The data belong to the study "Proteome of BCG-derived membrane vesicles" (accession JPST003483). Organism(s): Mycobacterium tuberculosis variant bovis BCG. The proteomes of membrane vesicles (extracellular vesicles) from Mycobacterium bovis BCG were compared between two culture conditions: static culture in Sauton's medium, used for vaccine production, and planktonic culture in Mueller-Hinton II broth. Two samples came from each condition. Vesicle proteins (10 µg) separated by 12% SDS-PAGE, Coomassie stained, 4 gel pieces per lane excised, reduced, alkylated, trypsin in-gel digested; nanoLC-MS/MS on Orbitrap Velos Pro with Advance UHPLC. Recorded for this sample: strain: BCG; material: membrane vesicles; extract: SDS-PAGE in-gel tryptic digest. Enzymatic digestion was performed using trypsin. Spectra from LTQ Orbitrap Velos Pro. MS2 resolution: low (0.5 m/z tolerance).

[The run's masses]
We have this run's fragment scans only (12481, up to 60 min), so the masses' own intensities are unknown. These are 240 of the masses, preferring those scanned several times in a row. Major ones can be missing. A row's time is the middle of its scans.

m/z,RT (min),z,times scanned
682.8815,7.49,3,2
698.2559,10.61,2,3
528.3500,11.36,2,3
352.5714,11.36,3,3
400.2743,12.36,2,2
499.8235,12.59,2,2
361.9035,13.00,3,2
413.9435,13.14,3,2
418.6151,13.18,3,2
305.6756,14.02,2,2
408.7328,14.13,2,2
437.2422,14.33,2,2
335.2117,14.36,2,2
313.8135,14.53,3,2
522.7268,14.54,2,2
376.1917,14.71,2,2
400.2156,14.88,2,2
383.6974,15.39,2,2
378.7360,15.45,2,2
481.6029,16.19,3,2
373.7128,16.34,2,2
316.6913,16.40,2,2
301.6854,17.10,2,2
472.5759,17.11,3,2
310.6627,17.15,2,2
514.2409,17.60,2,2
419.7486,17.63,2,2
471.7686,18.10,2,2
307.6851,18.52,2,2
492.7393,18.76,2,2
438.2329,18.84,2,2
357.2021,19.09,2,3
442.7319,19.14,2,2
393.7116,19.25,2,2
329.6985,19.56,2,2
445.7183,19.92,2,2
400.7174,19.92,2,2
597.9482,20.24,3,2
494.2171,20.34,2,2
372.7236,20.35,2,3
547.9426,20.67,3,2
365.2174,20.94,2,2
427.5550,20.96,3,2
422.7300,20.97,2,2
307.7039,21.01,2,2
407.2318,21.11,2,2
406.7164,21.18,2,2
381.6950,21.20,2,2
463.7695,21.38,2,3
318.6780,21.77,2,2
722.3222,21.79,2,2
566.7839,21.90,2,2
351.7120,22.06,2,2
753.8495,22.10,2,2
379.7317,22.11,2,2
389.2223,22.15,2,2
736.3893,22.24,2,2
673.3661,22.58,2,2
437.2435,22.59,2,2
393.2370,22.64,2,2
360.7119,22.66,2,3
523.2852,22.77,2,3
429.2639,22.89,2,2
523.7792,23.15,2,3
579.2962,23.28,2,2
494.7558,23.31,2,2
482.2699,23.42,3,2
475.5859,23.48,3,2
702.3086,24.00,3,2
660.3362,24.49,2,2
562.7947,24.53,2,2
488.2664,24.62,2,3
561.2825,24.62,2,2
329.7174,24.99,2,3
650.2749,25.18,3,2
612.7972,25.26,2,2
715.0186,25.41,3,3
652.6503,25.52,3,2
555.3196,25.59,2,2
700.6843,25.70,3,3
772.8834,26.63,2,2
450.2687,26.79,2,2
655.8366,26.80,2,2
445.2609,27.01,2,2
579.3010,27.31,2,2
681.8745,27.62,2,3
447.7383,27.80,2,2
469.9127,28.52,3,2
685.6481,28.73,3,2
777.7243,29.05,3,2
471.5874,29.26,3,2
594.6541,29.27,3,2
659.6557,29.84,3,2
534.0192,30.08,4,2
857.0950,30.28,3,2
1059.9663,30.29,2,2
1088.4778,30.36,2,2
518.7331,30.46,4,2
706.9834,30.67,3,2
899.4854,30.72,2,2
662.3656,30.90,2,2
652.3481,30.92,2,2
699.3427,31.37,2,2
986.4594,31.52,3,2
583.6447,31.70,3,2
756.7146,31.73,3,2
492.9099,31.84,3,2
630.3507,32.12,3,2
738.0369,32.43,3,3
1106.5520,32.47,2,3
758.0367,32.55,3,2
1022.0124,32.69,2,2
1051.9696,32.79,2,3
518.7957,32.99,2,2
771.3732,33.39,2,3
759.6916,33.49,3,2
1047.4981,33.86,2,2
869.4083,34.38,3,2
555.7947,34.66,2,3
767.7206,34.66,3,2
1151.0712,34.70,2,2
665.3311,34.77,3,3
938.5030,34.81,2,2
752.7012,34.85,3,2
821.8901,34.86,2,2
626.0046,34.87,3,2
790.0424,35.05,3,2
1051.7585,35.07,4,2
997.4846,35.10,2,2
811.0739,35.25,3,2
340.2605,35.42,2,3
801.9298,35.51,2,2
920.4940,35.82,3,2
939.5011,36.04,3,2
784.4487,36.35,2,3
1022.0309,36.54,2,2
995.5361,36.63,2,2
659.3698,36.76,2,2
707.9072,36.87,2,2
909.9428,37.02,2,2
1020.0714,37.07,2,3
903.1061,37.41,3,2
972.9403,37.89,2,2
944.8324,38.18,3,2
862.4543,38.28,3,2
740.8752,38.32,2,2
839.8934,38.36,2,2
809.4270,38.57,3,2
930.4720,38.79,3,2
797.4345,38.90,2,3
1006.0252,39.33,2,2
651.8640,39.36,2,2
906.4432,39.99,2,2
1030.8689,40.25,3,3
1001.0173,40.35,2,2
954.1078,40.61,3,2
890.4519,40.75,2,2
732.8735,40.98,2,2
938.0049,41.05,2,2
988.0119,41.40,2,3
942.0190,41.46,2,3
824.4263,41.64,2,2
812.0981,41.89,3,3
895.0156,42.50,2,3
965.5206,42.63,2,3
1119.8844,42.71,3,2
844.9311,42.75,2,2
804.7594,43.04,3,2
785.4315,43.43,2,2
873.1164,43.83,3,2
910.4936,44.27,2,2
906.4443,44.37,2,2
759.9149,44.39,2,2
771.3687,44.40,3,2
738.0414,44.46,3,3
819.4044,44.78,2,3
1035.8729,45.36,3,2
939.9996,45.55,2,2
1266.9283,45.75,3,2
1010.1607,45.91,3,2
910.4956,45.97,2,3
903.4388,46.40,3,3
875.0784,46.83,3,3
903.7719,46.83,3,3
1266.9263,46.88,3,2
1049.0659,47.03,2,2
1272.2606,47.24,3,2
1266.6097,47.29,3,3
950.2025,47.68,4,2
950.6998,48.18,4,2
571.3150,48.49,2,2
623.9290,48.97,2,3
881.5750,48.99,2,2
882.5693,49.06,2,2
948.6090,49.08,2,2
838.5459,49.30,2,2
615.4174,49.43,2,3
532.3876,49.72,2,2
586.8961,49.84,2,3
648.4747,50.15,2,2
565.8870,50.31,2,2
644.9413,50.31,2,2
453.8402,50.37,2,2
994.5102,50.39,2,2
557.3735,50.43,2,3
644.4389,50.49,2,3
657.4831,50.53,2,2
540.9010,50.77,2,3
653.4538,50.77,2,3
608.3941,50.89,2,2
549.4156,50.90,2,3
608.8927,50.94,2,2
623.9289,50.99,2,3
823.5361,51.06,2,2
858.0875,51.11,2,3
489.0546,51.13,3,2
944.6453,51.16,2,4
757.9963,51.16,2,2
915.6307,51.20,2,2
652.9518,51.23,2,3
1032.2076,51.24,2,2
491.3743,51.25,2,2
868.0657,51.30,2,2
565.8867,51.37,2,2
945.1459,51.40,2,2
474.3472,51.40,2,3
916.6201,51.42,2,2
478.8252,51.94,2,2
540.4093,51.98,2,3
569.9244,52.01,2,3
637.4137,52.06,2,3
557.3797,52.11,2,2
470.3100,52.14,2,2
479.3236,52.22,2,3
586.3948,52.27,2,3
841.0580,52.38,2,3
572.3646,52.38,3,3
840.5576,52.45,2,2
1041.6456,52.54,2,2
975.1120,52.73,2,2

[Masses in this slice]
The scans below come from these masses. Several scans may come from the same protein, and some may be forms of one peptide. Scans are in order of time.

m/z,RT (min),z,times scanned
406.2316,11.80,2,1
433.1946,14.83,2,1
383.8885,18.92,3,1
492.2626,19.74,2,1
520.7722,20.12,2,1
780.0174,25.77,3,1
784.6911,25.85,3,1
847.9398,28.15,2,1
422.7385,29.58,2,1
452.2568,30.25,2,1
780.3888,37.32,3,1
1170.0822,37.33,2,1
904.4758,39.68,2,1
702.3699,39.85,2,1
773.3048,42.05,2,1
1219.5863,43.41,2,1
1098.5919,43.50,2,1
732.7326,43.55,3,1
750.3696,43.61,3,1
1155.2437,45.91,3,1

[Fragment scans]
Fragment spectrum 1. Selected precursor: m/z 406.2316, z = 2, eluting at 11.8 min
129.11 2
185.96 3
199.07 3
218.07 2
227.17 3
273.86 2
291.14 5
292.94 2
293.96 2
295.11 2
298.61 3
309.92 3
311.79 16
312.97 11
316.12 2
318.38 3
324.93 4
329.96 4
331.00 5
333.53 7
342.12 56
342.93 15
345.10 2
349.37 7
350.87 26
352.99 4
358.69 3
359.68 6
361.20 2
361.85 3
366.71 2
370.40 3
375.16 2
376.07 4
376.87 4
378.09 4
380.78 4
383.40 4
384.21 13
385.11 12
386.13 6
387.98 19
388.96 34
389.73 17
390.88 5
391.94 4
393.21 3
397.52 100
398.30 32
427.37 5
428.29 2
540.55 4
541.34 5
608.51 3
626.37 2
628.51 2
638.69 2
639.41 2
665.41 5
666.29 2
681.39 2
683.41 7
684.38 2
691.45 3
Putative IDs: unidentified

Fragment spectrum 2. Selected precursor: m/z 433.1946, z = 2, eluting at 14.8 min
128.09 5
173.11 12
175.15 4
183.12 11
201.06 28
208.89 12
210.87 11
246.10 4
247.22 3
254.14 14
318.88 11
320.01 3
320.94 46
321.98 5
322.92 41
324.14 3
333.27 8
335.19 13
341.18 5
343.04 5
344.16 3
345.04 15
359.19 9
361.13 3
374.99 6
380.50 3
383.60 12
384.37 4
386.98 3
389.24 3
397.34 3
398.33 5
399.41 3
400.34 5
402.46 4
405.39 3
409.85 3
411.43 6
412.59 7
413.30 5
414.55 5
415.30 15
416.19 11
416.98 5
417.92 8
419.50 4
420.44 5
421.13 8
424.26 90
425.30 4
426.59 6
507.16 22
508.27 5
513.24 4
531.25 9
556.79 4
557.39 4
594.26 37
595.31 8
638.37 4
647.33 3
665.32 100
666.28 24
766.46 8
Putative IDs:
#1 VTASGDC[+57.0215]R 0.99
Ions assigned:
128.09 5 ?
173.11 12 a(2)
175.15 4 y(1)
183.12 11 b(2)-H2O
201.06 28 b(2)
208.89 12 ?
210.87 11 ?
246.10 4 ?
247.22 3 ?
254.14 14 b(3)-H2O
318.88 11 ?
320.01 3 ?
320.94 46 ?
321.98 5 ?
322.92 41 ?
324.14 3 ?
333.27 8 ?
335.19 13 y(2)
341.18 5 b(4)-H2O
343.04 5 ?
344.16 3 ?
345.04 15 ?
359.19 9 b(4)
361.13 3 ?
374.99 6 ?
380.50 3 ?
383.60 12 y(7)++
384.37 4 ?
386.98 3 ?
389.24 3 ?
397.34 3 ?
398.33 5 ?
399.41 3 ?
400.34 5 ?
402.46 4 ?
405.39 3 ?
409.85 3 ?
411.43 6 ?
412.59 7 ?
413.30 5 ?
414.55 5 ?
415.30 15 ?
416.19 11 ?
416.98 5 ?
417.92 8 ?
419.50 4 ?
420.44 5 ?
421.13 8 ?
424.26 90 prec-H2O++
425.30 4 ?
426.59 6 ?
507.16 22 y(4)
508.27 5 y(4) M+1
513.24 4 b(6)-H2O
531.25 9 b(6)
556.79 4 ?
557.39 4 ?
594.26 37 y(5)
595.31 8 y(5) M+1
638.37 4 ?
647.33 3 y(6)-H2O
665.32 100 y(6)
666.28 24 y(6) M+1
766.46 8 ?

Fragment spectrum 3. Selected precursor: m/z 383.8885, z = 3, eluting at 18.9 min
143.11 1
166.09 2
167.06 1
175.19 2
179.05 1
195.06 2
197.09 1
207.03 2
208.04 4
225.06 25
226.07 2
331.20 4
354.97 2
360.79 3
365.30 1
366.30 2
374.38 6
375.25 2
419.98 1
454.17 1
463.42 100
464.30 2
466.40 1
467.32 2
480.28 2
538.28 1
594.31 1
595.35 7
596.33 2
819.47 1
Putative IDs:
#1 SHPIVAVDRR 0.90
Ions assigned:
143.11 1 ?
166.09 2 y(2)++
167.06 1 ?
175.19 2 ?
179.05 1 ?
195.06 2 ?
197.09 1 ?
207.03 2 b(2)-H2O
208.04 4 b(2)-NH3
225.06 25 b(2)
226.07 2 ?
331.20 4 y(2)
354.97 2 y(9)+++
360.79 3 ?
365.30 1 ?
366.30 2 ?
374.38 6 ?
375.25 2 ?
419.98 1 ?
454.17 1 ?
463.42 100 y(8)++
464.30 2 ?
466.40 1 ?
467.32 2 ?
480.28 2 ?
538.28 1 ?
594.31 1 ?
595.35 7 ?
596.33 2 ?
819.47 1 ?

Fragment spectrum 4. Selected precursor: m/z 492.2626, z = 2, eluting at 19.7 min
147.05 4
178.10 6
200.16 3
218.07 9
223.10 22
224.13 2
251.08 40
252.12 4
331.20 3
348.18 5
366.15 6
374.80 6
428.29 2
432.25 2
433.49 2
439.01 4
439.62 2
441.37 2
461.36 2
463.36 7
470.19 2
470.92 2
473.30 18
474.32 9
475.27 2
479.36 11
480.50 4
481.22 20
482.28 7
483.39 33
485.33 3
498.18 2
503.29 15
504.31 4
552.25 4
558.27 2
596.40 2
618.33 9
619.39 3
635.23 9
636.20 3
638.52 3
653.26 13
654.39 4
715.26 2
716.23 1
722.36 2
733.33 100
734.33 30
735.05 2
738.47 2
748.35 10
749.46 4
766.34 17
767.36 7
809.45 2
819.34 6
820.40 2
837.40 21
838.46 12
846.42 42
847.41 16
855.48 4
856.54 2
Putative IDs:
#1 HLDDATIAK 0.99
Ions assigned:
147.05 4 y(1)
178.10 6 ?
200.16 3 y(2)-H2O
218.07 9 y(2)
223.10 22 a(2)
224.13 2 ?
251.08 40 b(2)
252.12 4 ?
331.20 3 y(3)
348.18 5 b(3)-H2O
366.15 6 b(3)
374.80 6 ?
428.29 2 ?
432.25 2 ?
433.49 2 ?
439.01 4 ?
439.62 2 ?
441.37 2 ?
461.36 2 ?
463.36 7 ?
470.19 2 ?
470.92 2 ?
473.30 18 ?
474.32 9 ?
475.27 2 ?
479.36 11 ?
480.50 4 ?
481.22 20 b(4)
482.28 7 b(4) M+1
483.39 33 prec-H2O++
485.33 3 y(5)-H2O
498.18 2 ?
503.29 15 y(5)
504.31 4 y(5) M+1
552.25 4 b(5)
558.27 2 ?
596.40 2 ?
618.33 9 y(6)
619.39 3 y(6) M+1
635.23 9 b(6)-H2O
636.20 3 b(6)-H2O M+1
638.52 3 ?
653.26 13 b(6)
654.39 4 b(6) M+1
715.26 2 ?
716.23 1 ?
722.36 2 ?
733.33 100 y(7)
734.33 30 y(7) M+1
735.05 2 ?
738.47 2 ?
748.35 10 b(7)-H2O
749.46 4 b(7)-H2O M+1
766.34 17 b(7)
767.36 7 b(7) M+1
809.45 2 ?
819.34 6 b(8)-H2O
820.40 2 b(8)-H2O M+1
837.40 21 b(8)
838.46 12 b(8) M+1
846.42 42 y(8)
847.41 16 y(8) M+1
855.48 4 ?
856.54 2 ?

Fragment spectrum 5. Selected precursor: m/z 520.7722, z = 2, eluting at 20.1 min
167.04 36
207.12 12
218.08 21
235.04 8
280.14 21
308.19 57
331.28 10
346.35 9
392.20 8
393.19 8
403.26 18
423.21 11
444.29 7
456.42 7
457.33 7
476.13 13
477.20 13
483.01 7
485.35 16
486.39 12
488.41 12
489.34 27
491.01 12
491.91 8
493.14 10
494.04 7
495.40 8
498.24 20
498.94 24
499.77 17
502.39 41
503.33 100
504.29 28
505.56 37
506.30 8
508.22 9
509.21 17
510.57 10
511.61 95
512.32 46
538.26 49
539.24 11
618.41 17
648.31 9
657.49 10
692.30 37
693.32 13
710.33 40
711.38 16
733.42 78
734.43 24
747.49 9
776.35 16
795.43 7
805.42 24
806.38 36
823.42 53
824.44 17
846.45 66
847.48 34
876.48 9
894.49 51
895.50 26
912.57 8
Putative IDs:
#1 H[+57.0215]LDDATIAK 0.45
#2 [+57.0215]-HLDDATIAK 0.45
Ions assigned (top candidate):
167.04 36 a(1)
207.12 12 ?
218.08 21 y(2)
235.04 8 ?
280.14 21 a(2)
308.19 57 b(2)
331.28 10 y(3)
346.35 9 ?
392.20 8 ?
393.19 8 ?
403.26 18 ?
423.21 11 b(3)
444.29 7 ?
456.42 7 ?
457.33 7 ?
476.13 13 ?
477.20 13 ?
483.01 7 ?
485.35 16 y(5)-H2O
486.39 12 ?
488.41 12 ?
489.34 27 ?
491.01 12 ?
491.91 8 ?
493.14 10 ?
494.04 7 ?
495.40 8 ?
498.24 20 ?
498.94 24 ?
499.77 17 ?
502.39 41 ?
503.33 100 y(5)
504.29 28 y(5) M+1
505.56 37 ?
506.30 8 ?
508.22 9 ?
509.21 17 ?
510.57 10 ?
511.61 95 prec-H2O++
512.32 46 ?
538.26 49 b(4)
539.24 11 b(4) M+1
618.41 17 y(6)
648.31 9 ?
657.49 10 ?
692.30 37 b(6)-H2O
693.32 13 b(6)-H2O M+1
710.33 40 b(6)
711.38 16 b(6) M+1
733.42 78 y(7)
734.43 24 y(7) M+1
747.49 9 ?
776.35 16 ?
795.43 7 a(7)
805.42 24 b(7)-H2O
806.38 36 ?
823.42 53 b(7)
824.44 17 b(7) M+1
846.45 66 y(8)
847.48 34 y(8) M+1
876.48 9 b(8)-H2O
894.49 51 b(8)
895.50 26 b(8) M+1
912.57 8 ?

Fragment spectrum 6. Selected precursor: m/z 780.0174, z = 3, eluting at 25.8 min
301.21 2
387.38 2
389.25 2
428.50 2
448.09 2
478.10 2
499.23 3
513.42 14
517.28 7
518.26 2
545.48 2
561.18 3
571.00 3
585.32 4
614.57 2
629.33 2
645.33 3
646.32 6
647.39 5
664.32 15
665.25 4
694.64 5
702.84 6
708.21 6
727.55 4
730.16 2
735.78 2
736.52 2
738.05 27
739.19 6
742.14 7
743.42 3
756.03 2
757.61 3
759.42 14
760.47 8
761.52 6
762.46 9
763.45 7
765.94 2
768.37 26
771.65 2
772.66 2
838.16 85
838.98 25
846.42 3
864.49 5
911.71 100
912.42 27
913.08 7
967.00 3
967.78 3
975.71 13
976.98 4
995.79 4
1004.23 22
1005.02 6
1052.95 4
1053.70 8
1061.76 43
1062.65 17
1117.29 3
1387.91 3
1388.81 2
Putative IDs:
#1 DTDGQFISSC[+57.0215]SDAVNRPTPDR 0.99
Ions assigned:
301.21 2 ?
387.38 2 y(3)
389.25 2 b(4)
428.50 2 ?
448.09 2 ?
478.10 2 ?
499.23 3 b(5)-H2O
513.42 14 y(9)++
517.28 7 b(5)
518.26 2 b(5) M+1
545.48 2 ?
561.18 3 ?
571.00 3 y(10)++
585.32 4 y(5)
614.57 2 y(11)++
629.33 2 ?
645.33 3 ?
646.32 6 b(6)-H2O
647.39 5 ?
664.32 15 b(6)
665.25 4 b(6) M+1
694.64 5 ?
702.84 6 ?
708.21 6 ?
727.55 4 ?
730.16 2 ?
735.78 2 ?
736.52 2 ?
738.05 27 y(13)++
739.19 6 ?
742.14 7 ?
743.42 3 ?
756.03 2 ?
757.61 3 ?
759.42 14 b(7)-H2O
760.47 8 b(7)-H2O M+1
761.52 6 ?
762.46 9 ?
763.45 7 ?
765.94 2 ?
768.37 26 ?
771.65 2 ?
772.66 2 ?
838.16 85 y(15)++
838.98 25 ?
846.42 3 b(8)-H2O
864.49 5 b(8)
911.71 100 y(16)++
912.42 27 ?
913.08 7 ?
967.00 3 ?
967.78 3 ?
975.71 13 y(17)++
976.98 4 ?
995.79 4 ?
1004.23 22 y(18)++
1005.02 6 ?
1052.95 4 ?
1053.70 8 ?
1061.76 43 y(19)++
1062.65 17 ?
1117.29 3 ?
1387.91 3 ?
1388.81 2 ?

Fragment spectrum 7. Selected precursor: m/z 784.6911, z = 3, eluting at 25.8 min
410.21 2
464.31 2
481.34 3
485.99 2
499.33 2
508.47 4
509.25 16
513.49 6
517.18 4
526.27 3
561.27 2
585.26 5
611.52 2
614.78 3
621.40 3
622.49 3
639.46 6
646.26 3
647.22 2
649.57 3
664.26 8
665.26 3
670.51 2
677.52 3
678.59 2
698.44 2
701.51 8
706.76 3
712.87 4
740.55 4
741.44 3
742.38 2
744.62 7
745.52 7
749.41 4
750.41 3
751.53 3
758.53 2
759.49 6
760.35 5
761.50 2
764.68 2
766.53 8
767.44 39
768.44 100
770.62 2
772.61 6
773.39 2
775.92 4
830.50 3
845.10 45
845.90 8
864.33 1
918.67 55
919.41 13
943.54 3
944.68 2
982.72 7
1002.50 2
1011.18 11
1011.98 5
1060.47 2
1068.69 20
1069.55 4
Putative IDs: unassigned

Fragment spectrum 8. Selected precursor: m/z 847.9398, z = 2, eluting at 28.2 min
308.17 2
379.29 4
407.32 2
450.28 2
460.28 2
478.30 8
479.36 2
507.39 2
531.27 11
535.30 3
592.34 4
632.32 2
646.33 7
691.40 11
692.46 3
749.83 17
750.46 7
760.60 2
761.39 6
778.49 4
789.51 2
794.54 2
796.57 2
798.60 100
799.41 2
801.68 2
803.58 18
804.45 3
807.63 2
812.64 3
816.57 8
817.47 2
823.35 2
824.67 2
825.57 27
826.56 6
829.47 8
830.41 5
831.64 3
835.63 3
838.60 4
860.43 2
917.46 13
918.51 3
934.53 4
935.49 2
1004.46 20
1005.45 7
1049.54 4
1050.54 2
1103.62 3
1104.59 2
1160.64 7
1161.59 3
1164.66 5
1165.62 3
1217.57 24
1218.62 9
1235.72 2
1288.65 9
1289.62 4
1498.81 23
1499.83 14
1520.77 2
Putative IDs:
#1 VPPIAGGVSGVDDAGVER 0.99
Ions assigned:
308.17 2 ?
379.29 4 a(4)
407.32 2 b(4)
450.28 2 a(5)
460.28 2 ?
478.30 8 b(5)
479.36 2 b(5) M+1
507.39 2 ?
531.27 11 y(5)
535.30 3 b(6)
592.34 4 b(7)
632.32 2 ?
646.33 7 y(6)
691.40 11 b(8)
692.46 3 b(8) M+1
749.83 17 y(16)++
750.46 7 ?
760.60 2 b(9)-H2O
761.39 6 y(7)
778.49 4 b(9)
789.51 2 ?
794.54 2 ?
796.57 2 ?
798.60 100 y(17)++
799.41 2 ?
801.68 2 ?
803.58 18 ?
804.45 3 ?
807.63 2 ?
812.64 3 ?
816.57 8 ?
817.47 2 ?
823.35 2 ?
824.67 2 ?
825.57 27 ?
826.56 6 ?
829.47 8 ?
830.41 5 ?
831.64 3 ?
835.63 3 b(10)
838.60 4 ?
860.43 2 y(8)
917.46 13 y(9)
918.51 3 y(9) M+1
934.53 4 b(11)
935.49 2 b(11) M+1
1004.46 20 y(10)
1005.45 7 y(10) M+1
1049.54 4 b(12)
1050.54 2 b(12) M+1
1103.62 3 y(11)
1104.59 2 y(11) M+1
1160.64 7 y(12)
1161.59 3 y(12) M+1
1164.66 5 b(13)
1165.62 3 b(13) M+1
1217.57 24 y(13)
1218.62 9 y(13) M+1
1235.72 2 b(14)
1288.65 9 y(14)
1289.62 4 y(14) M+1
1498.81 23 y(16)
1499.83 14 y(16) M+1
1520.77 2 b(17)

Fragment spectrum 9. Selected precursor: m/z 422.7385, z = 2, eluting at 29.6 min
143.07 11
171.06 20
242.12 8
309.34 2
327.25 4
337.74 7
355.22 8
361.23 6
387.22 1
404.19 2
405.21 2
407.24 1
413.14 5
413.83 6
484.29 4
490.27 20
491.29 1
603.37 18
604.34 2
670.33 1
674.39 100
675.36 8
Putative IDs:
#1 AVAIEWR 0.99
Ions assigned:
143.07 11 a(2)
171.06 20 b(2)
242.12 8 b(3)
309.34 2 ?
327.25 4 a(4)
337.74 7 y(5)++
355.22 8 b(4)
361.23 6 y(2)
387.22 1 ?
404.19 2 ?
405.21 2 ?
407.24 1 ?
413.14 5 ?
413.83 6 prec-H2O++
484.29 4 b(5)
490.27 20 y(3)
491.29 1 y(3) M+1
603.37 18 y(4)
604.34 2 y(4) M+1
670.33 1 b(6)
674.39 100 y(5)
675.36 8 y(5) M+1

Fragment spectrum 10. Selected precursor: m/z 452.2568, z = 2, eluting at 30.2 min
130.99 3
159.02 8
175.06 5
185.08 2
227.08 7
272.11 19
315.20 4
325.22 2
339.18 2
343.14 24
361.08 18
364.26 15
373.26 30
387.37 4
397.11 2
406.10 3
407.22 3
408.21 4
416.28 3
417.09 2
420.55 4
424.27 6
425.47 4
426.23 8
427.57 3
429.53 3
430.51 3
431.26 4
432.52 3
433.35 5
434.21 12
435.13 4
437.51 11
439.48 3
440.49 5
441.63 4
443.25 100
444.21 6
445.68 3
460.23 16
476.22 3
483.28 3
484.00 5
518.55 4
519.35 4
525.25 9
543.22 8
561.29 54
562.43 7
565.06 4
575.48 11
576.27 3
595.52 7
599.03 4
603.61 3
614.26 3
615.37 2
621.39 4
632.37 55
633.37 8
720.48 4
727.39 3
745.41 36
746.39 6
Putative IDs:
#1 SALATVWR 0.99
Ions assigned:
130.99 3 a(2)
159.02 8 ?
175.06 5 y(1)
185.08 2 ?
227.08 7 ?
272.11 19 b(3)
315.20 4 a(4)
325.22 2 b(4)-H2O
339.18 2 ?
343.14 24 b(4) or y(2)-H2O
361.08 18 y(2)
364.26 15 y(6)-H2O++
373.26 30 y(6)++
387.37 4 ?
397.11 2 ?
406.10 3 ?
407.22 3 ?
408.21 4 ?
416.28 3 ?
417.09 2 ?
420.55 4 ?
424.27 6 ?
425.47 4 ?
426.23 8 b(5)-H2O
427.57 3 ?
429.53 3 ?
430.51 3 ?
431.26 4 ?
432.52 3 ?
433.35 5 ?
434.21 12 ?
435.13 4 ?
437.51 11 ?
439.48 3 ?
440.49 5 ?
441.63 4 ?
443.25 100 prec-H2O++
444.21 6 ?
445.68 3 ?
460.23 16 y(3)
476.22 3 ?
483.28 3 ?
484.00 5 ?
518.55 4 ?
519.35 4 ?
525.25 9 b(6)-H2O
543.22 8 ?
561.29 54 y(4)
562.43 7 y(4) M+1
565.06 4 ?
575.48 11 ?
576.27 3 ?
595.52 7 ?
599.03 4 ?
603.61 3 ?
614.26 3 y(5)-H2O
615.37 2 ?
621.39 4 ?
632.37 55 y(5)
633.37 8 y(5) M+1
720.48 4 ?
727.39 3 y(6)-H2O
745.41 36 y(6)
746.39 6 y(6) M+1

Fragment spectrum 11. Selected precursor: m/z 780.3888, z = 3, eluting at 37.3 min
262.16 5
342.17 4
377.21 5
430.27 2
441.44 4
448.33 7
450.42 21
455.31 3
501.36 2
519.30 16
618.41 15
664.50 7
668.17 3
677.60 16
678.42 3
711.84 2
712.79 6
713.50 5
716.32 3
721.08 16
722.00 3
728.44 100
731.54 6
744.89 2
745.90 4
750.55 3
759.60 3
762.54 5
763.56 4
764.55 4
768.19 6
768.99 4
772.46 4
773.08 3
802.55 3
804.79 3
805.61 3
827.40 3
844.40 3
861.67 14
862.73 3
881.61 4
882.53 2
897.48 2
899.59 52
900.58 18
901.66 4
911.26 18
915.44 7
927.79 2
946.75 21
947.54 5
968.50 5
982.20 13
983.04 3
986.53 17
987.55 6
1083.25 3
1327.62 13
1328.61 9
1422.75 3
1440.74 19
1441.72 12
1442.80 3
Putative IDs:
#1 EIGWEAGTAAPDEIPALVAADSR 0.99
Ions assigned:
262.16 5 y(2)
342.17 4 ?
377.21 5 y(3)
430.27 2 y(4)-H2O
441.44 4 ?
448.33 7 y(4)
450.42 21 y(9)++
455.31 3 ?
501.36 2 y(5)-H2O
519.30 16 y(5)
618.41 15 y(6)
664.50 7 b(13)++
668.17 3 ?
677.60 16 y(13)++
678.42 3 ?
711.84 2 ?
712.79 6 ?
713.50 5 ?
716.32 3 ?
721.08 16 b(14)++
722.00 3 ?
728.44 100 ?
731.54 6 y(7)
744.89 2 ?
745.90 4 ?
750.55 3 ?
759.60 3 ?
762.54 5 ?
763.56 4 ?
764.55 4 ?
768.19 6 ?
768.99 4 ?
772.46 4 ?
773.08 3 ?
802.55 3 y(8)
804.79 3 ?
805.61 3 ?
827.40 3 ?
844.40 3 b(8)
861.67 14 b(17)++
862.73 3 ?
881.61 4 y(9)-H2O
882.53 2 ?
897.48 2 b(9)-H2O
899.59 52 y(9)
900.58 18 y(9) M+1
901.66 4 ?
911.26 18 b(18)++
915.44 7 b(9)
927.79 2 ?
946.75 21 b(19)++
947.54 5 ?
968.50 5 b(10)-H2O
982.20 13 b(20)++
983.04 3 ?
986.53 17 b(10)
987.55 6 b(10) M+1
1083.25 3 b(22)++
1327.62 13 b(13)
1328.61 9 b(13) M+1
1422.75 3 b(14)-H2O
1440.74 19 b(14)
1441.72 12 b(14) M+1
1442.80 3 ?

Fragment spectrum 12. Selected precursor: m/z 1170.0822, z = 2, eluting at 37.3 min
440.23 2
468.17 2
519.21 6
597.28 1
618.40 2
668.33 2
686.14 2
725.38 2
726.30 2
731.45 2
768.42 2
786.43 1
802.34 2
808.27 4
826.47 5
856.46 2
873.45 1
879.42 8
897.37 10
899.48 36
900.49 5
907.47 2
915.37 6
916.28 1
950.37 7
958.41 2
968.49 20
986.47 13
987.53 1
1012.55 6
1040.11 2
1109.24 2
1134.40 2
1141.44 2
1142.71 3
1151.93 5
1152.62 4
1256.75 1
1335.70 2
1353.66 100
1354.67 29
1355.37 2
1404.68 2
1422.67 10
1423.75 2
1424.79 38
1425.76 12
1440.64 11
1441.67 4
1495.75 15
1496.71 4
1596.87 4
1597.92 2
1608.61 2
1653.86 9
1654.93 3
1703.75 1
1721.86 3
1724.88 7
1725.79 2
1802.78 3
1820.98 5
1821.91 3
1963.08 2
The same neutral mass as scan 11, in a different charge state and at about the same time. Recurring here: that scan's b(9), b(10), b(14), y(5), y(6), y(7) and y(9).
Putative IDs:
#1 EIGWEAGTAAPDEIPALVAADSR 0.99
Ions assigned:
440.23 2 ?
468.17 2 b(4)-H2O
519.21 6 y(5)
597.28 1 b(5)-H2O
618.40 2 y(6)
668.33 2 b(6)-H2O
686.14 2 ?
725.38 2 ?
726.30 2 ?
731.45 2 y(7)
768.42 2 ?
786.43 1 ?
802.34 2 ?
808.27 4 ?
826.47 5 b(8)-H2O
856.46 2 ?
873.45 1 ?
879.42 8 ?
897.37 10 b(9)-H2O
899.48 36 y(9)
900.49 5 y(9) M+1
907.47 2 ?
915.37 6 b(9)
916.28 1 b(9) M+1
950.37 7 ?
958.41 2 ?
968.49 20 b(10)-H2O
986.47 13 b(10)
987.53 1 b(10) M+1
1012.55 6 y(10)
1040.11 2 ?
1109.24 2 ?
1134.40 2 ?
1141.44 2 ?
1142.71 3 ?
1151.93 5 ?
1152.62 4 ?
1256.75 1 ?
1335.70 2 y(13)-H2O
1353.66 100 y(13)
1354.67 29 y(13) M+1
1355.37 2 ?
1404.68 2 ?
1422.67 10 b(14)-H2O
1423.75 2 b(14)-H2O M+1
1424.79 38 y(14)
1425.76 12 y(14) M+1
1440.64 11 b(14)
1441.67 4 b(14) M+1
1495.75 15 y(15)
1496.71 4 y(15) M+1
1596.87 4 y(16)
1597.92 2 y(16) M+1
1608.61 2 b(16)
1653.86 9 y(17)
1654.93 3 y(17) M+1
1703.75 1 ?
1721.86 3 b(17)
1724.88 7 y(18)
1725.79 2 y(18) M+1
1802.78 3 b(18)-H2O
1820.98 5 b(18)
1821.91 3 b(18) M+1
1963.08 2 ?

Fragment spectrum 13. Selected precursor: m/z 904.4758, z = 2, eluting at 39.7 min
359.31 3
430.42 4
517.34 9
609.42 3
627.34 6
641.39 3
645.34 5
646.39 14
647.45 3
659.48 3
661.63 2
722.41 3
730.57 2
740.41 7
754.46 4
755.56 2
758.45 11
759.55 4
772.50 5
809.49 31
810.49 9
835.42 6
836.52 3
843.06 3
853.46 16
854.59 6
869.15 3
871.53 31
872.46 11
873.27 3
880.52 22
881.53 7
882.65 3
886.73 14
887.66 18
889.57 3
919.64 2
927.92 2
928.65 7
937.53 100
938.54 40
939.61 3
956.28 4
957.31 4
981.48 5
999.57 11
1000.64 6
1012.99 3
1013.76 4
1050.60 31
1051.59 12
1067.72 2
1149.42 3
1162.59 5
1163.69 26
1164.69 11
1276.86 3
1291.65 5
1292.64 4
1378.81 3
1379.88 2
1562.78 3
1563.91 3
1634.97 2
Putative IDs:
#1 VTTDDILLGAYESALAR 0.99
Ions assigned:
359.31 3 y(3)
430.42 4 y(4)
517.34 9 y(5)
609.42 3 ?
627.34 6 b(6)-H2O
641.39 3 ?
645.34 5 b(6)
646.39 14 y(6)
647.45 3 y(6) M+1
659.48 3 ?
661.63 2 ?
722.41 3 ?
730.57 2 a(7)
740.41 7 b(7)-H2O
754.46 4 ?
755.56 2 ?
758.45 11 b(7)
759.55 4 b(7) M+1
772.50 5 ?
809.49 31 y(7)
810.49 9 y(7) M+1
835.42 6 ?
836.52 3 ?
843.06 3 ?
853.46 16 b(8)-H2O
854.59 6 b(8)-H2O M+1
869.15 3 ?
871.53 31 b(8)
872.46 11 b(8) M+1
873.27 3 ?
880.52 22 y(8)
881.53 7 y(8) M+1
882.65 3 ?
886.73 14 ?
887.66 18 ?
889.57 3 ?
919.64 2 y(9)-H2O
927.92 2 ?
928.65 7 b(9)
937.53 100 y(9)
938.54 40 y(9) M+1
939.61 3 ?
956.28 4 ?
957.31 4 ?
981.48 5 b(10)-H2O
999.57 11 b(10)
1000.64 6 b(10) M+1
1012.99 3 ?
1013.76 4 ?
1050.60 31 y(10)
1051.59 12 y(10) M+1
1067.72 2 ?
1149.42 3 ?
1162.59 5 b(11)
1163.69 26 y(11)
1164.69 11 y(11) M+1
1276.86 3 y(12)
1291.65 5 b(12)
1292.64 4 b(12) M+1
1378.81 3 b(13)
1379.88 2 b(13) M+1
1562.78 3 b(15)
1563.91 3 b(15) M+1
1634.97 2 ?

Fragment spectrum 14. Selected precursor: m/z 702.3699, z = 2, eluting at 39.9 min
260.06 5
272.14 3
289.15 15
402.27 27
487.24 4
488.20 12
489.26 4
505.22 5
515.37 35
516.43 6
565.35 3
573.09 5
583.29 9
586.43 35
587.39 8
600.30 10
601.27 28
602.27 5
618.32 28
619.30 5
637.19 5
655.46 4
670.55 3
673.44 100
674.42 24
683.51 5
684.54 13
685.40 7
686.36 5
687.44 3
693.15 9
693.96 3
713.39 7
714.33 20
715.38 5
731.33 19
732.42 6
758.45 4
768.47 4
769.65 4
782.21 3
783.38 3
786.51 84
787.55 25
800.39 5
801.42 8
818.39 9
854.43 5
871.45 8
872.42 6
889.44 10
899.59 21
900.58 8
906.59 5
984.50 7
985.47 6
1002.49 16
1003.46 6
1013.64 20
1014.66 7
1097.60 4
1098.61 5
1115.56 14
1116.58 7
Putative IDs:
#1 SGDMNLLSALINR 0.99
Ions assigned:
260.06 5 b(3)
272.14 3 y(2)-NH3
289.15 15 y(2)
402.27 27 y(3)
487.24 4 b(5)-H2O
488.20 12 b(5)-NH3
489.26 4 b(5)-NH3 M+1
505.22 5 b(5)
515.37 35 y(4)
516.43 6 y(4) M+1
565.35 3 ?
573.09 5 ?
583.29 9 ?
586.43 35 y(5)
587.39 8 y(5) M+1
600.30 10 b(6)-H2O
601.27 28 b(6)-NH3
602.27 5 b(6)-NH3 M+1
618.32 28 b(6)
619.30 5 b(6) M+1
637.19 5 ?
655.46 4 y(6)-H2O
670.55 3 ?
673.44 100 y(6)
674.42 24 y(6) M+1
683.51 5 ?
684.54 13 ?
685.40 7 ?
686.36 5 ?
687.44 3 ?
693.15 9 prec-H2O++
693.96 3 ?
713.39 7 b(7)-H2O
714.33 20 b(7)-NH3
715.38 5 b(7)-NH3 M+1
731.33 19 b(7)
732.42 6 b(7) M+1
758.45 4 ?
768.47 4 y(7)-H2O
769.65 4 ?
782.21 3 ?
783.38 3 ?
786.51 84 y(7)
787.55 25 y(7) M+1
800.39 5 b(8)-H2O
801.42 8 b(8)-NH3
818.39 9 b(8)
854.43 5 ?
871.45 8 b(9)-H2O
872.42 6 ?
889.44 10 b(9)
899.59 21 y(8)
900.58 8 y(8) M+1
906.59 5 ?
984.50 7 b(10)-H2O
985.47 6 ?
1002.49 16 b(10)
1003.46 6 b(10) M+1
1013.64 20 y(9)
1014.66 7 y(9) M+1
1097.60 4 b(11)-H2O
1098.61 5 b(11)-NH3
1115.56 14 b(11)
1116.58 7 b(11) M+1

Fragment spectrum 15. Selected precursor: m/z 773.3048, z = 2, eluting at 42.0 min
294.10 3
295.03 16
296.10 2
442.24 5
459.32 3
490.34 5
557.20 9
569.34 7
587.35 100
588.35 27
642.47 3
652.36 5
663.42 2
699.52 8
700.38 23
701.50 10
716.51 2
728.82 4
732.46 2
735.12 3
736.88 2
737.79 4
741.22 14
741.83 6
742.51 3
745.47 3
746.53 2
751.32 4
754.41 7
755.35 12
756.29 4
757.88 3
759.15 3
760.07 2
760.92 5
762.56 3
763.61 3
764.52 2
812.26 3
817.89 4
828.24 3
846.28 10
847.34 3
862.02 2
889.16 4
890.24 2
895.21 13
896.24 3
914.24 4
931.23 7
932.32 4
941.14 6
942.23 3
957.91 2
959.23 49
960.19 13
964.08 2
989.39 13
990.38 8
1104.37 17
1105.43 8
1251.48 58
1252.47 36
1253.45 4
Putative IDs: unidentified

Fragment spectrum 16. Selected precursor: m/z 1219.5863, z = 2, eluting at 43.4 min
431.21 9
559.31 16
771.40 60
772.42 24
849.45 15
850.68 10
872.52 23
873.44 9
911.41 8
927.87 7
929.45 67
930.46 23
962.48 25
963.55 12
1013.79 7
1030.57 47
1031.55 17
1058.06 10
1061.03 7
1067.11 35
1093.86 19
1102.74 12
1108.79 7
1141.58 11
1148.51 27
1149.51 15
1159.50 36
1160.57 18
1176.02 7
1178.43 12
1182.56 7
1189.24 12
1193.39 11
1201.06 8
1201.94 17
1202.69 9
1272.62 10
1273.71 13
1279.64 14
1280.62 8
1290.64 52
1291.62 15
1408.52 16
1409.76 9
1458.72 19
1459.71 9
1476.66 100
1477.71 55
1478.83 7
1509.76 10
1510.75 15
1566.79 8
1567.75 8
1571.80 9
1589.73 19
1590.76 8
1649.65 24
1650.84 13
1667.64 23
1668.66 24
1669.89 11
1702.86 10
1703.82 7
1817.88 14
Putative IDs:
#1 AYAPFADLIWMETGTPDLEAAR 0.99
Ions assigned:
431.21 9 ?
559.31 16 y(5)
771.40 60 y(7)
772.42 24 y(7) M+1
849.45 15 b(8)
850.68 10 ?
872.52 23 y(8)
873.44 9 y(8) M+1
911.41 8 y(9)-H2O
927.87 7 ?
929.45 67 y(9)
930.46 23 y(9) M+1
962.48 25 b(9)
963.55 12 b(9) M+1
1013.79 7 ?
1030.57 47 y(10)
1031.55 17 y(10) M+1
1058.06 10 y(19)-H2O++
1061.03 7 ?
1067.11 35 y(19)++
1093.86 19 ?
1102.74 12 y(20)++
1108.79 7 ?
1141.58 11 y(11)-H2O
1148.51 27 b(10)
1149.51 15 b(10) M+1
1159.50 36 y(11)
1160.57 18 y(11) M+1
1176.02 7 ?
1178.43 12 ?
1182.56 7 ?
1189.24 12 ?
1193.39 11 ?
1201.06 8 ?
1201.94 17 ?
1202.69 9 ?
1272.62 10 y(12)-H2O
1273.71 13 ?
1279.64 14 b(11)
1280.62 8 b(11) M+1
1290.64 52 y(12)
1291.62 15 y(12) M+1
1408.52 16 b(12)
1409.76 9 ?
1458.72 19 y(13)-H2O
1459.71 9 y(13)-H2O M+1
1476.66 100 y(13)
1477.71 55 y(13) M+1
1478.83 7 ?
1509.76 10 b(13)
1510.75 15 ?
1566.79 8 b(14)
1567.75 8 b(14) M+1
1571.80 9 y(14)-H2O
1589.73 19 y(14)
1590.76 8 y(14) M+1
1649.65 24 ?
1650.84 13 ?
1667.64 23 b(15)
1668.66 24 b(15) M+1
1669.89 11 ?
1702.86 10 y(15)
1703.82 7 y(15) M+1
1817.88 14 y(16)

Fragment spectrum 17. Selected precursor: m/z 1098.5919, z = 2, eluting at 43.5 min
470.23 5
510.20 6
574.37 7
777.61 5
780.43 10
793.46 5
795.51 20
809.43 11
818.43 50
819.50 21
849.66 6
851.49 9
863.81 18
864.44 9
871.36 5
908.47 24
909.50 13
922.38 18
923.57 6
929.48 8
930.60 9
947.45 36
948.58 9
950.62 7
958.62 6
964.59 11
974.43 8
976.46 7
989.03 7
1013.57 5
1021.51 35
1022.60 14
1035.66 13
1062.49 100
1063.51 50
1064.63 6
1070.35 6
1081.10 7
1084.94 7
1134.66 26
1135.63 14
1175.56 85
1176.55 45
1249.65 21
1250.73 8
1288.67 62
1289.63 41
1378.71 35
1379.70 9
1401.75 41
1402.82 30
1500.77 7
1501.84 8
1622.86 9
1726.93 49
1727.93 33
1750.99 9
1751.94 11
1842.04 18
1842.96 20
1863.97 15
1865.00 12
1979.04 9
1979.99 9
Putative IDs:
#1 ALAVDPEVLLLDEPFGALDAK 0.99
Ions assigned:
470.23 5 b(5)
510.20 6 ?
574.37 7 y(6)
777.61 5 ?
780.43 10 ?
793.46 5 ?
795.51 20 b(8)
809.43 11 ?
818.43 50 y(8)
819.50 21 y(8) M+1
849.66 6 ?
851.49 9 ?
863.81 18 y(16)++
864.44 9 ?
871.36 5 ?
908.47 24 b(9)
909.50 13 b(9) M+1
922.38 18 ?
923.57 6 ?
929.48 8 y(9)-H2O
930.60 9 ?
947.45 36 y(9)
948.58 9 y(9) M+1
950.62 7 ?
958.62 6 ?
964.59 11 ?
974.43 8 ?
976.46 7 ?
989.03 7 ?
1013.57 5 ?
1021.51 35 b(10)
1022.60 14 b(10) M+1
1035.66 13 ?
1062.49 100 y(10)
1063.51 50 y(10) M+1
1064.63 6 ?
1070.35 6 ?
1081.10 7 ?
1084.94 7 ?
1134.66 26 b(11)
1135.63 14 b(11) M+1
1175.56 85 y(11)
1176.55 45 y(11) M+1
1249.65 21 b(12)
1250.73 8 b(12) M+1
1288.67 62 y(12)
1289.63 41 y(12) M+1
1378.71 35 b(13)
1379.70 9 b(13) M+1
1401.75 41 y(13)
1402.82 30 y(13) M+1
1500.77 7 y(14)
1501.84 8 y(14) M+1
1622.86 9 b(15)
1726.93 49 y(16)
1727.93 33 y(16) M+1
1750.99 9 b(17)
1751.94 11 b(17) M+1
1842.04 18 y(17)
1842.96 20 y(17) M+1
1863.97 15 b(18)
1865.00 12 b(18) M+1
1979.04 9 b(19)
1979.99 9 b(19) M+1

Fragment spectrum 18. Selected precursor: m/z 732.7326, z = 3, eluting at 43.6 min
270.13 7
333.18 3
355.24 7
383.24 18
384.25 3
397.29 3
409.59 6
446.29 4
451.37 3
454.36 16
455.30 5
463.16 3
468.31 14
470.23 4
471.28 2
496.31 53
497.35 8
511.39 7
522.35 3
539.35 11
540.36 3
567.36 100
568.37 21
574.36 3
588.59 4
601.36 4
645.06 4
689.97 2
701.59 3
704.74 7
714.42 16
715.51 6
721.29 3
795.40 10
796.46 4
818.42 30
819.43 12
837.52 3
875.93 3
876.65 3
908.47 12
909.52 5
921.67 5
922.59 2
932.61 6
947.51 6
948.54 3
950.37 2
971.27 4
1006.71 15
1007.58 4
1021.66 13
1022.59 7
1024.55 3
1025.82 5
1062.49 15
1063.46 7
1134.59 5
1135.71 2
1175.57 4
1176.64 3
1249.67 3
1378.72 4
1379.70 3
Same neutral mass as scan 17, at another charge and at about the same time. Recurring here: that scan's b(11), b(12), b(13), y(6), y(8), y(9), y(10) and y(11).
Putative IDs:
#1 ALAVDPEVLLLDEPFGALDAK 0.99
Ions assigned:
270.13 7 ?
333.18 3 y(3)
355.24 7 b(4)
383.24 18 ?
384.25 3 ?
397.29 3 ?
409.59 6 ?
446.29 4 y(4)
451.37 3 ?
454.36 16 ?
455.30 5 ?
463.16 3 ?
468.31 14 ?
470.23 4 b(5)
471.28 2 ?
496.31 53 ?
497.35 8 ?
511.39 7 b(10)++
522.35 3 ?
539.35 11 a(6)
540.36 3 ?
567.36 100 b(6)
568.37 21 b(6) M+1
574.36 3 y(6)
588.59 4 ?
601.36 4 ?
645.06 4 y(12)++
689.97 2 b(13)++
701.59 3 y(13)++
704.74 7 ?
714.42 16 ?
715.51 6 ?
721.29 3 y(7)
795.40 10 b(8)
796.46 4 b(8) M+1
818.42 30 y(8)
819.43 12 y(8) M+1
837.52 3 ?
875.93 3 b(17)++
876.65 3 ?
908.47 12 b(9)
909.52 5 b(9) M+1
921.67 5 y(17)++
922.59 2 ?
932.61 6 b(18)++
947.51 6 y(9)
948.54 3 y(9) M+1
950.37 2 ?
971.27 4 ?
1006.71 15 y(19)++
1007.58 4 ?
1021.66 13 b(10)
1022.59 7 b(10) M+1
1024.55 3 ?
1025.82 5 ?
1062.49 15 y(10)
1063.46 7 y(10) M+1
1134.59 5 b(11)
1135.71 2 b(11) M+1
1175.57 4 y(11)
1176.64 3 y(11) M+1
1249.67 3 b(12)
1378.72 4 b(13)
1379.70 3 b(13) M+1

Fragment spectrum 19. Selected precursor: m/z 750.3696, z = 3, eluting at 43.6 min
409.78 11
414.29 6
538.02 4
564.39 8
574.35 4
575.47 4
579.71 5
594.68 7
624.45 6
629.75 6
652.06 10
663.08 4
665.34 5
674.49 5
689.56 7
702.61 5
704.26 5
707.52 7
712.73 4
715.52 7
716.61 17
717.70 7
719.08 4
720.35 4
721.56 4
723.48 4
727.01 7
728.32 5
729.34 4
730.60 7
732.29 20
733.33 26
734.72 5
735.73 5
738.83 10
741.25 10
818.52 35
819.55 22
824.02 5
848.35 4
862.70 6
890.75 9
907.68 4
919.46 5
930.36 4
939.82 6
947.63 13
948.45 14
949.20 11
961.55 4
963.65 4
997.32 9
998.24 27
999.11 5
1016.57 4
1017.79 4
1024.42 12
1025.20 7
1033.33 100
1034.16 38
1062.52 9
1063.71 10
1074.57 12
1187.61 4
Compared with scan 18, the neutral mass is about 52.91 Da heavier. Shared peaks include scan 18's y(6), y(8), y(9) and y(10). Shifted by that mass, divided by the ion's charge: that scan's b(8) to 848.35, b(9) to 961.55, b(10) to 1074.57, b(11) to 1187.61, b(13)++ to 716.61.
Putative IDs:
#1 ALAVDPEVLLLDEPFGALDAK, carrying an iron(III) ion in place of three protons (+52.911 Da) at an undetermined site 0.90
Ions assigned:
409.78 11 y(8)++
414.29 6 ?
538.02 4 ?
564.39 8 ?
574.35 4 y(6)
575.47 4 ?
579.71 5 ?
594.68 7 ?
624.45 6 ?
629.75 6 ?
652.06 10 b(12)++
663.08 4 ?
665.34 5 ?
674.49 5 ?
689.56 7 ?
702.61 5 ?
704.26 5 ?
707.52 7 ?
712.73 4 ?
715.52 7 ?
716.61 17 b(13)++
717.70 7 ?
719.08 4 ?
720.35 4 ?
721.56 4 ?
723.48 4 ?
727.01 7 ?
728.32 5 ?
729.34 4 ?
730.60 7 ?
732.29 20 ?
733.33 26 ?
734.72 5 ?
735.73 5 ?
738.83 10 ?
741.25 10 ?
818.52 35 y(8)
819.55 22 y(8) M+1
824.02 5 ?
848.35 4 b(8)
862.70 6 ?
890.75 9 y(16)++
907.68 4 ?
919.46 5 ?
930.36 4 ?
939.82 6 ?
947.63 13 y(9)
948.45 14 ?
949.20 11 ?
961.55 4 b(9)
963.65 4 ?
997.32 9 y(18)++
998.24 27 ?
999.11 5 ?
1016.57 4 b(19)++
1017.79 4 ?
1024.42 12 ?
1025.20 7 ?
1033.33 100 y(19)++
1034.16 38 ?
1062.52 9 y(10)
1063.71 10 ?
1074.57 12 b(10)
1187.61 4 b(11)

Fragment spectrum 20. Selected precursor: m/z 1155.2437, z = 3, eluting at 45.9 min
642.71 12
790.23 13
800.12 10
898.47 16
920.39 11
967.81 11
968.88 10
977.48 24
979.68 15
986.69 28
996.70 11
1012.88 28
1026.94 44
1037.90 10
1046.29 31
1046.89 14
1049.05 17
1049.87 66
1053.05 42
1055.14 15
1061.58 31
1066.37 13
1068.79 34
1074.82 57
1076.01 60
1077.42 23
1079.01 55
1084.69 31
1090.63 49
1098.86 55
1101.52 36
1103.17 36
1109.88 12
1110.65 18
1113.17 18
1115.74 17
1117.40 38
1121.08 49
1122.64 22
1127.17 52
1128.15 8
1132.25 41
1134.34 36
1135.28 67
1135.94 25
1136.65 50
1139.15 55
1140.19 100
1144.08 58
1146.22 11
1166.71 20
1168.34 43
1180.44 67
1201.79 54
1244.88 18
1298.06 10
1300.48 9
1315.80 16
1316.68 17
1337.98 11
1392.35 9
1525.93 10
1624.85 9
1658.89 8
Putative IDs:
#1 IEGDTSVENWLAPIVADGEAGFGGALNVYELQK picked at isotope +1 0.55
Ions assigned:
642.71 12 ?
790.23 13 ?
800.12 10 ?
898.47 16 ?
920.39 11 y(18)++
967.81 11 ?
968.88 10 ?
977.48 24 ?
979.68 15 ?
986.69 28 ?
996.70 11 ?
1012.88 28 ?
1026.94 44 ?
1037.90 10 ?
1046.29 31 ?
1046.89 14 ?
1049.05 17 ?
1049.87 66 ?
1053.05 42 ?
1055.14 15 ?
1061.58 31 ?
1066.37 13 ?
1068.79 34 ?
1074.82 57 y(21)++
1076.01 60 ?
1077.42 23 y(9)
1079.01 55 ?
1084.69 31 ?
1090.63 49 ?
1098.86 55 ?
1101.52 36 ?
1103.17 36 ?
1109.88 12 y(22)++
1110.65 18 ?
1113.17 18 ?
1115.74 17 ?
1117.40 38 ?
1121.08 49 ?
1122.64 22 ?
1127.17 52 ?
1128.15 8 ?
1132.25 41 ?
1134.34 36 y(10)
1135.28 67 ?
1135.94 25 ?
1136.65 50 b(22)++
1139.15 55 ?
1140.19 100 ?
1144.08 58 ?
1146.22 11 ?
1166.71 20 y(23)++
1168.34 43 ?
1180.44 67 ?
1201.79 54 ?
1244.88 18 ?
1298.06 10 ?
1300.48 9 ?
1315.80 16 b(12)
1316.68 17 y(25)++
1337.98 11 ?
1392.35 9 b(28)++
1525.93 10 b(14)
1624.85 9 b(15)
1658.89 8 b(32)++

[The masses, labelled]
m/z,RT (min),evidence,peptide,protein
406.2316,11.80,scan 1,unassigned,-
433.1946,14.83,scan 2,VTASGDC[+57.0215]R,eccE3
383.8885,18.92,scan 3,SHPIVAVDRR,Alpha/beta fold hydrolase (A0ABD7H9B8)
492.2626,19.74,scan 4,HLDDATIAK,icl
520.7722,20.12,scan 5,H[+57.0215]LDDATIAK (site uncertain),icl
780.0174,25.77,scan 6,DTDGQFISSC[+57.0215]SDAVNRPTPDR,Alpha/beta fold hydrolase (A0ABD7H9B8)
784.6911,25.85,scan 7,unassigned,-
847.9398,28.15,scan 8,VPPIAGGVSGVDDAGVER,cysA
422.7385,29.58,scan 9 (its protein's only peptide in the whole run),AVAIEWR,cydB (rests on one peptide)
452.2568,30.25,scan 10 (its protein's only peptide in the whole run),SALATVWR,Transmembrane protein (A0ABD4Q0R6) (rests on one peptide)
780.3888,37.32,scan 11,EIGWEAGTAAPDEIPALVAADSR,eccE3
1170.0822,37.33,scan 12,EIGWEAGTAAPDEIPALVAADSR,eccE3
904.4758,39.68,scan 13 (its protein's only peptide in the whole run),VTTDDILLGAYESALAR,fadE22 (rests on one peptide)
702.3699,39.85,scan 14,SGDMNLLSALINR,Alpha/beta fold hydrolase (A0ABD7H9B8)
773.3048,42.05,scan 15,unassigned,-
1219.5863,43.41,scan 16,AYAPFADLIWMETGTPDLEAAR,icl
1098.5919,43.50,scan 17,ALAVDPEVLLLDEPFGALDAK,cysA
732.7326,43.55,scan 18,ALAVDPEVLLLDEPFGALDAK,cysA
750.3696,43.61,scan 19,"ALAVDPEVLLLDEPFGALDAK, carrying an iron(III) ion in place of three protons (+52.911 Da) at an undetermined site",cysA
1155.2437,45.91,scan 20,IEGDTSVENWLAPIVADGEAGFGGALNVYELQK picked at isotope +1 (uncertain),"icl, if the peptide is right"

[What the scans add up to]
- Scans 2, 11 and 12: 2 peptides of ESX-3 secretion system protein EccE3 (eccE3, P9WJE5). These scans cover residues 124-131 and 173-195 of its 331 residues.
- Scans 3, 6 and 14: 3 peptides of Alpha/beta fold hydrolase (DSJ38_10375, A0ABD7H9B8). These scans cover residues 160-169, 374-386 and 392-412 of its 528 residues.
- Scans 4, 5 and 16: 2 peptides of Isocitrate lyase (icl, P9WKK7). These scans cover residues 274-295 and 323-331 of its 428 residues. Scan 20 may belong here too.
- Scans 8, 17, 18 and 19: 2 peptides of Sulfate/thiosulfate import ATP-binding protein CysA (cysA, P9WQM1). These scans cover residues 148-168 and 328-345 of its 351 residues.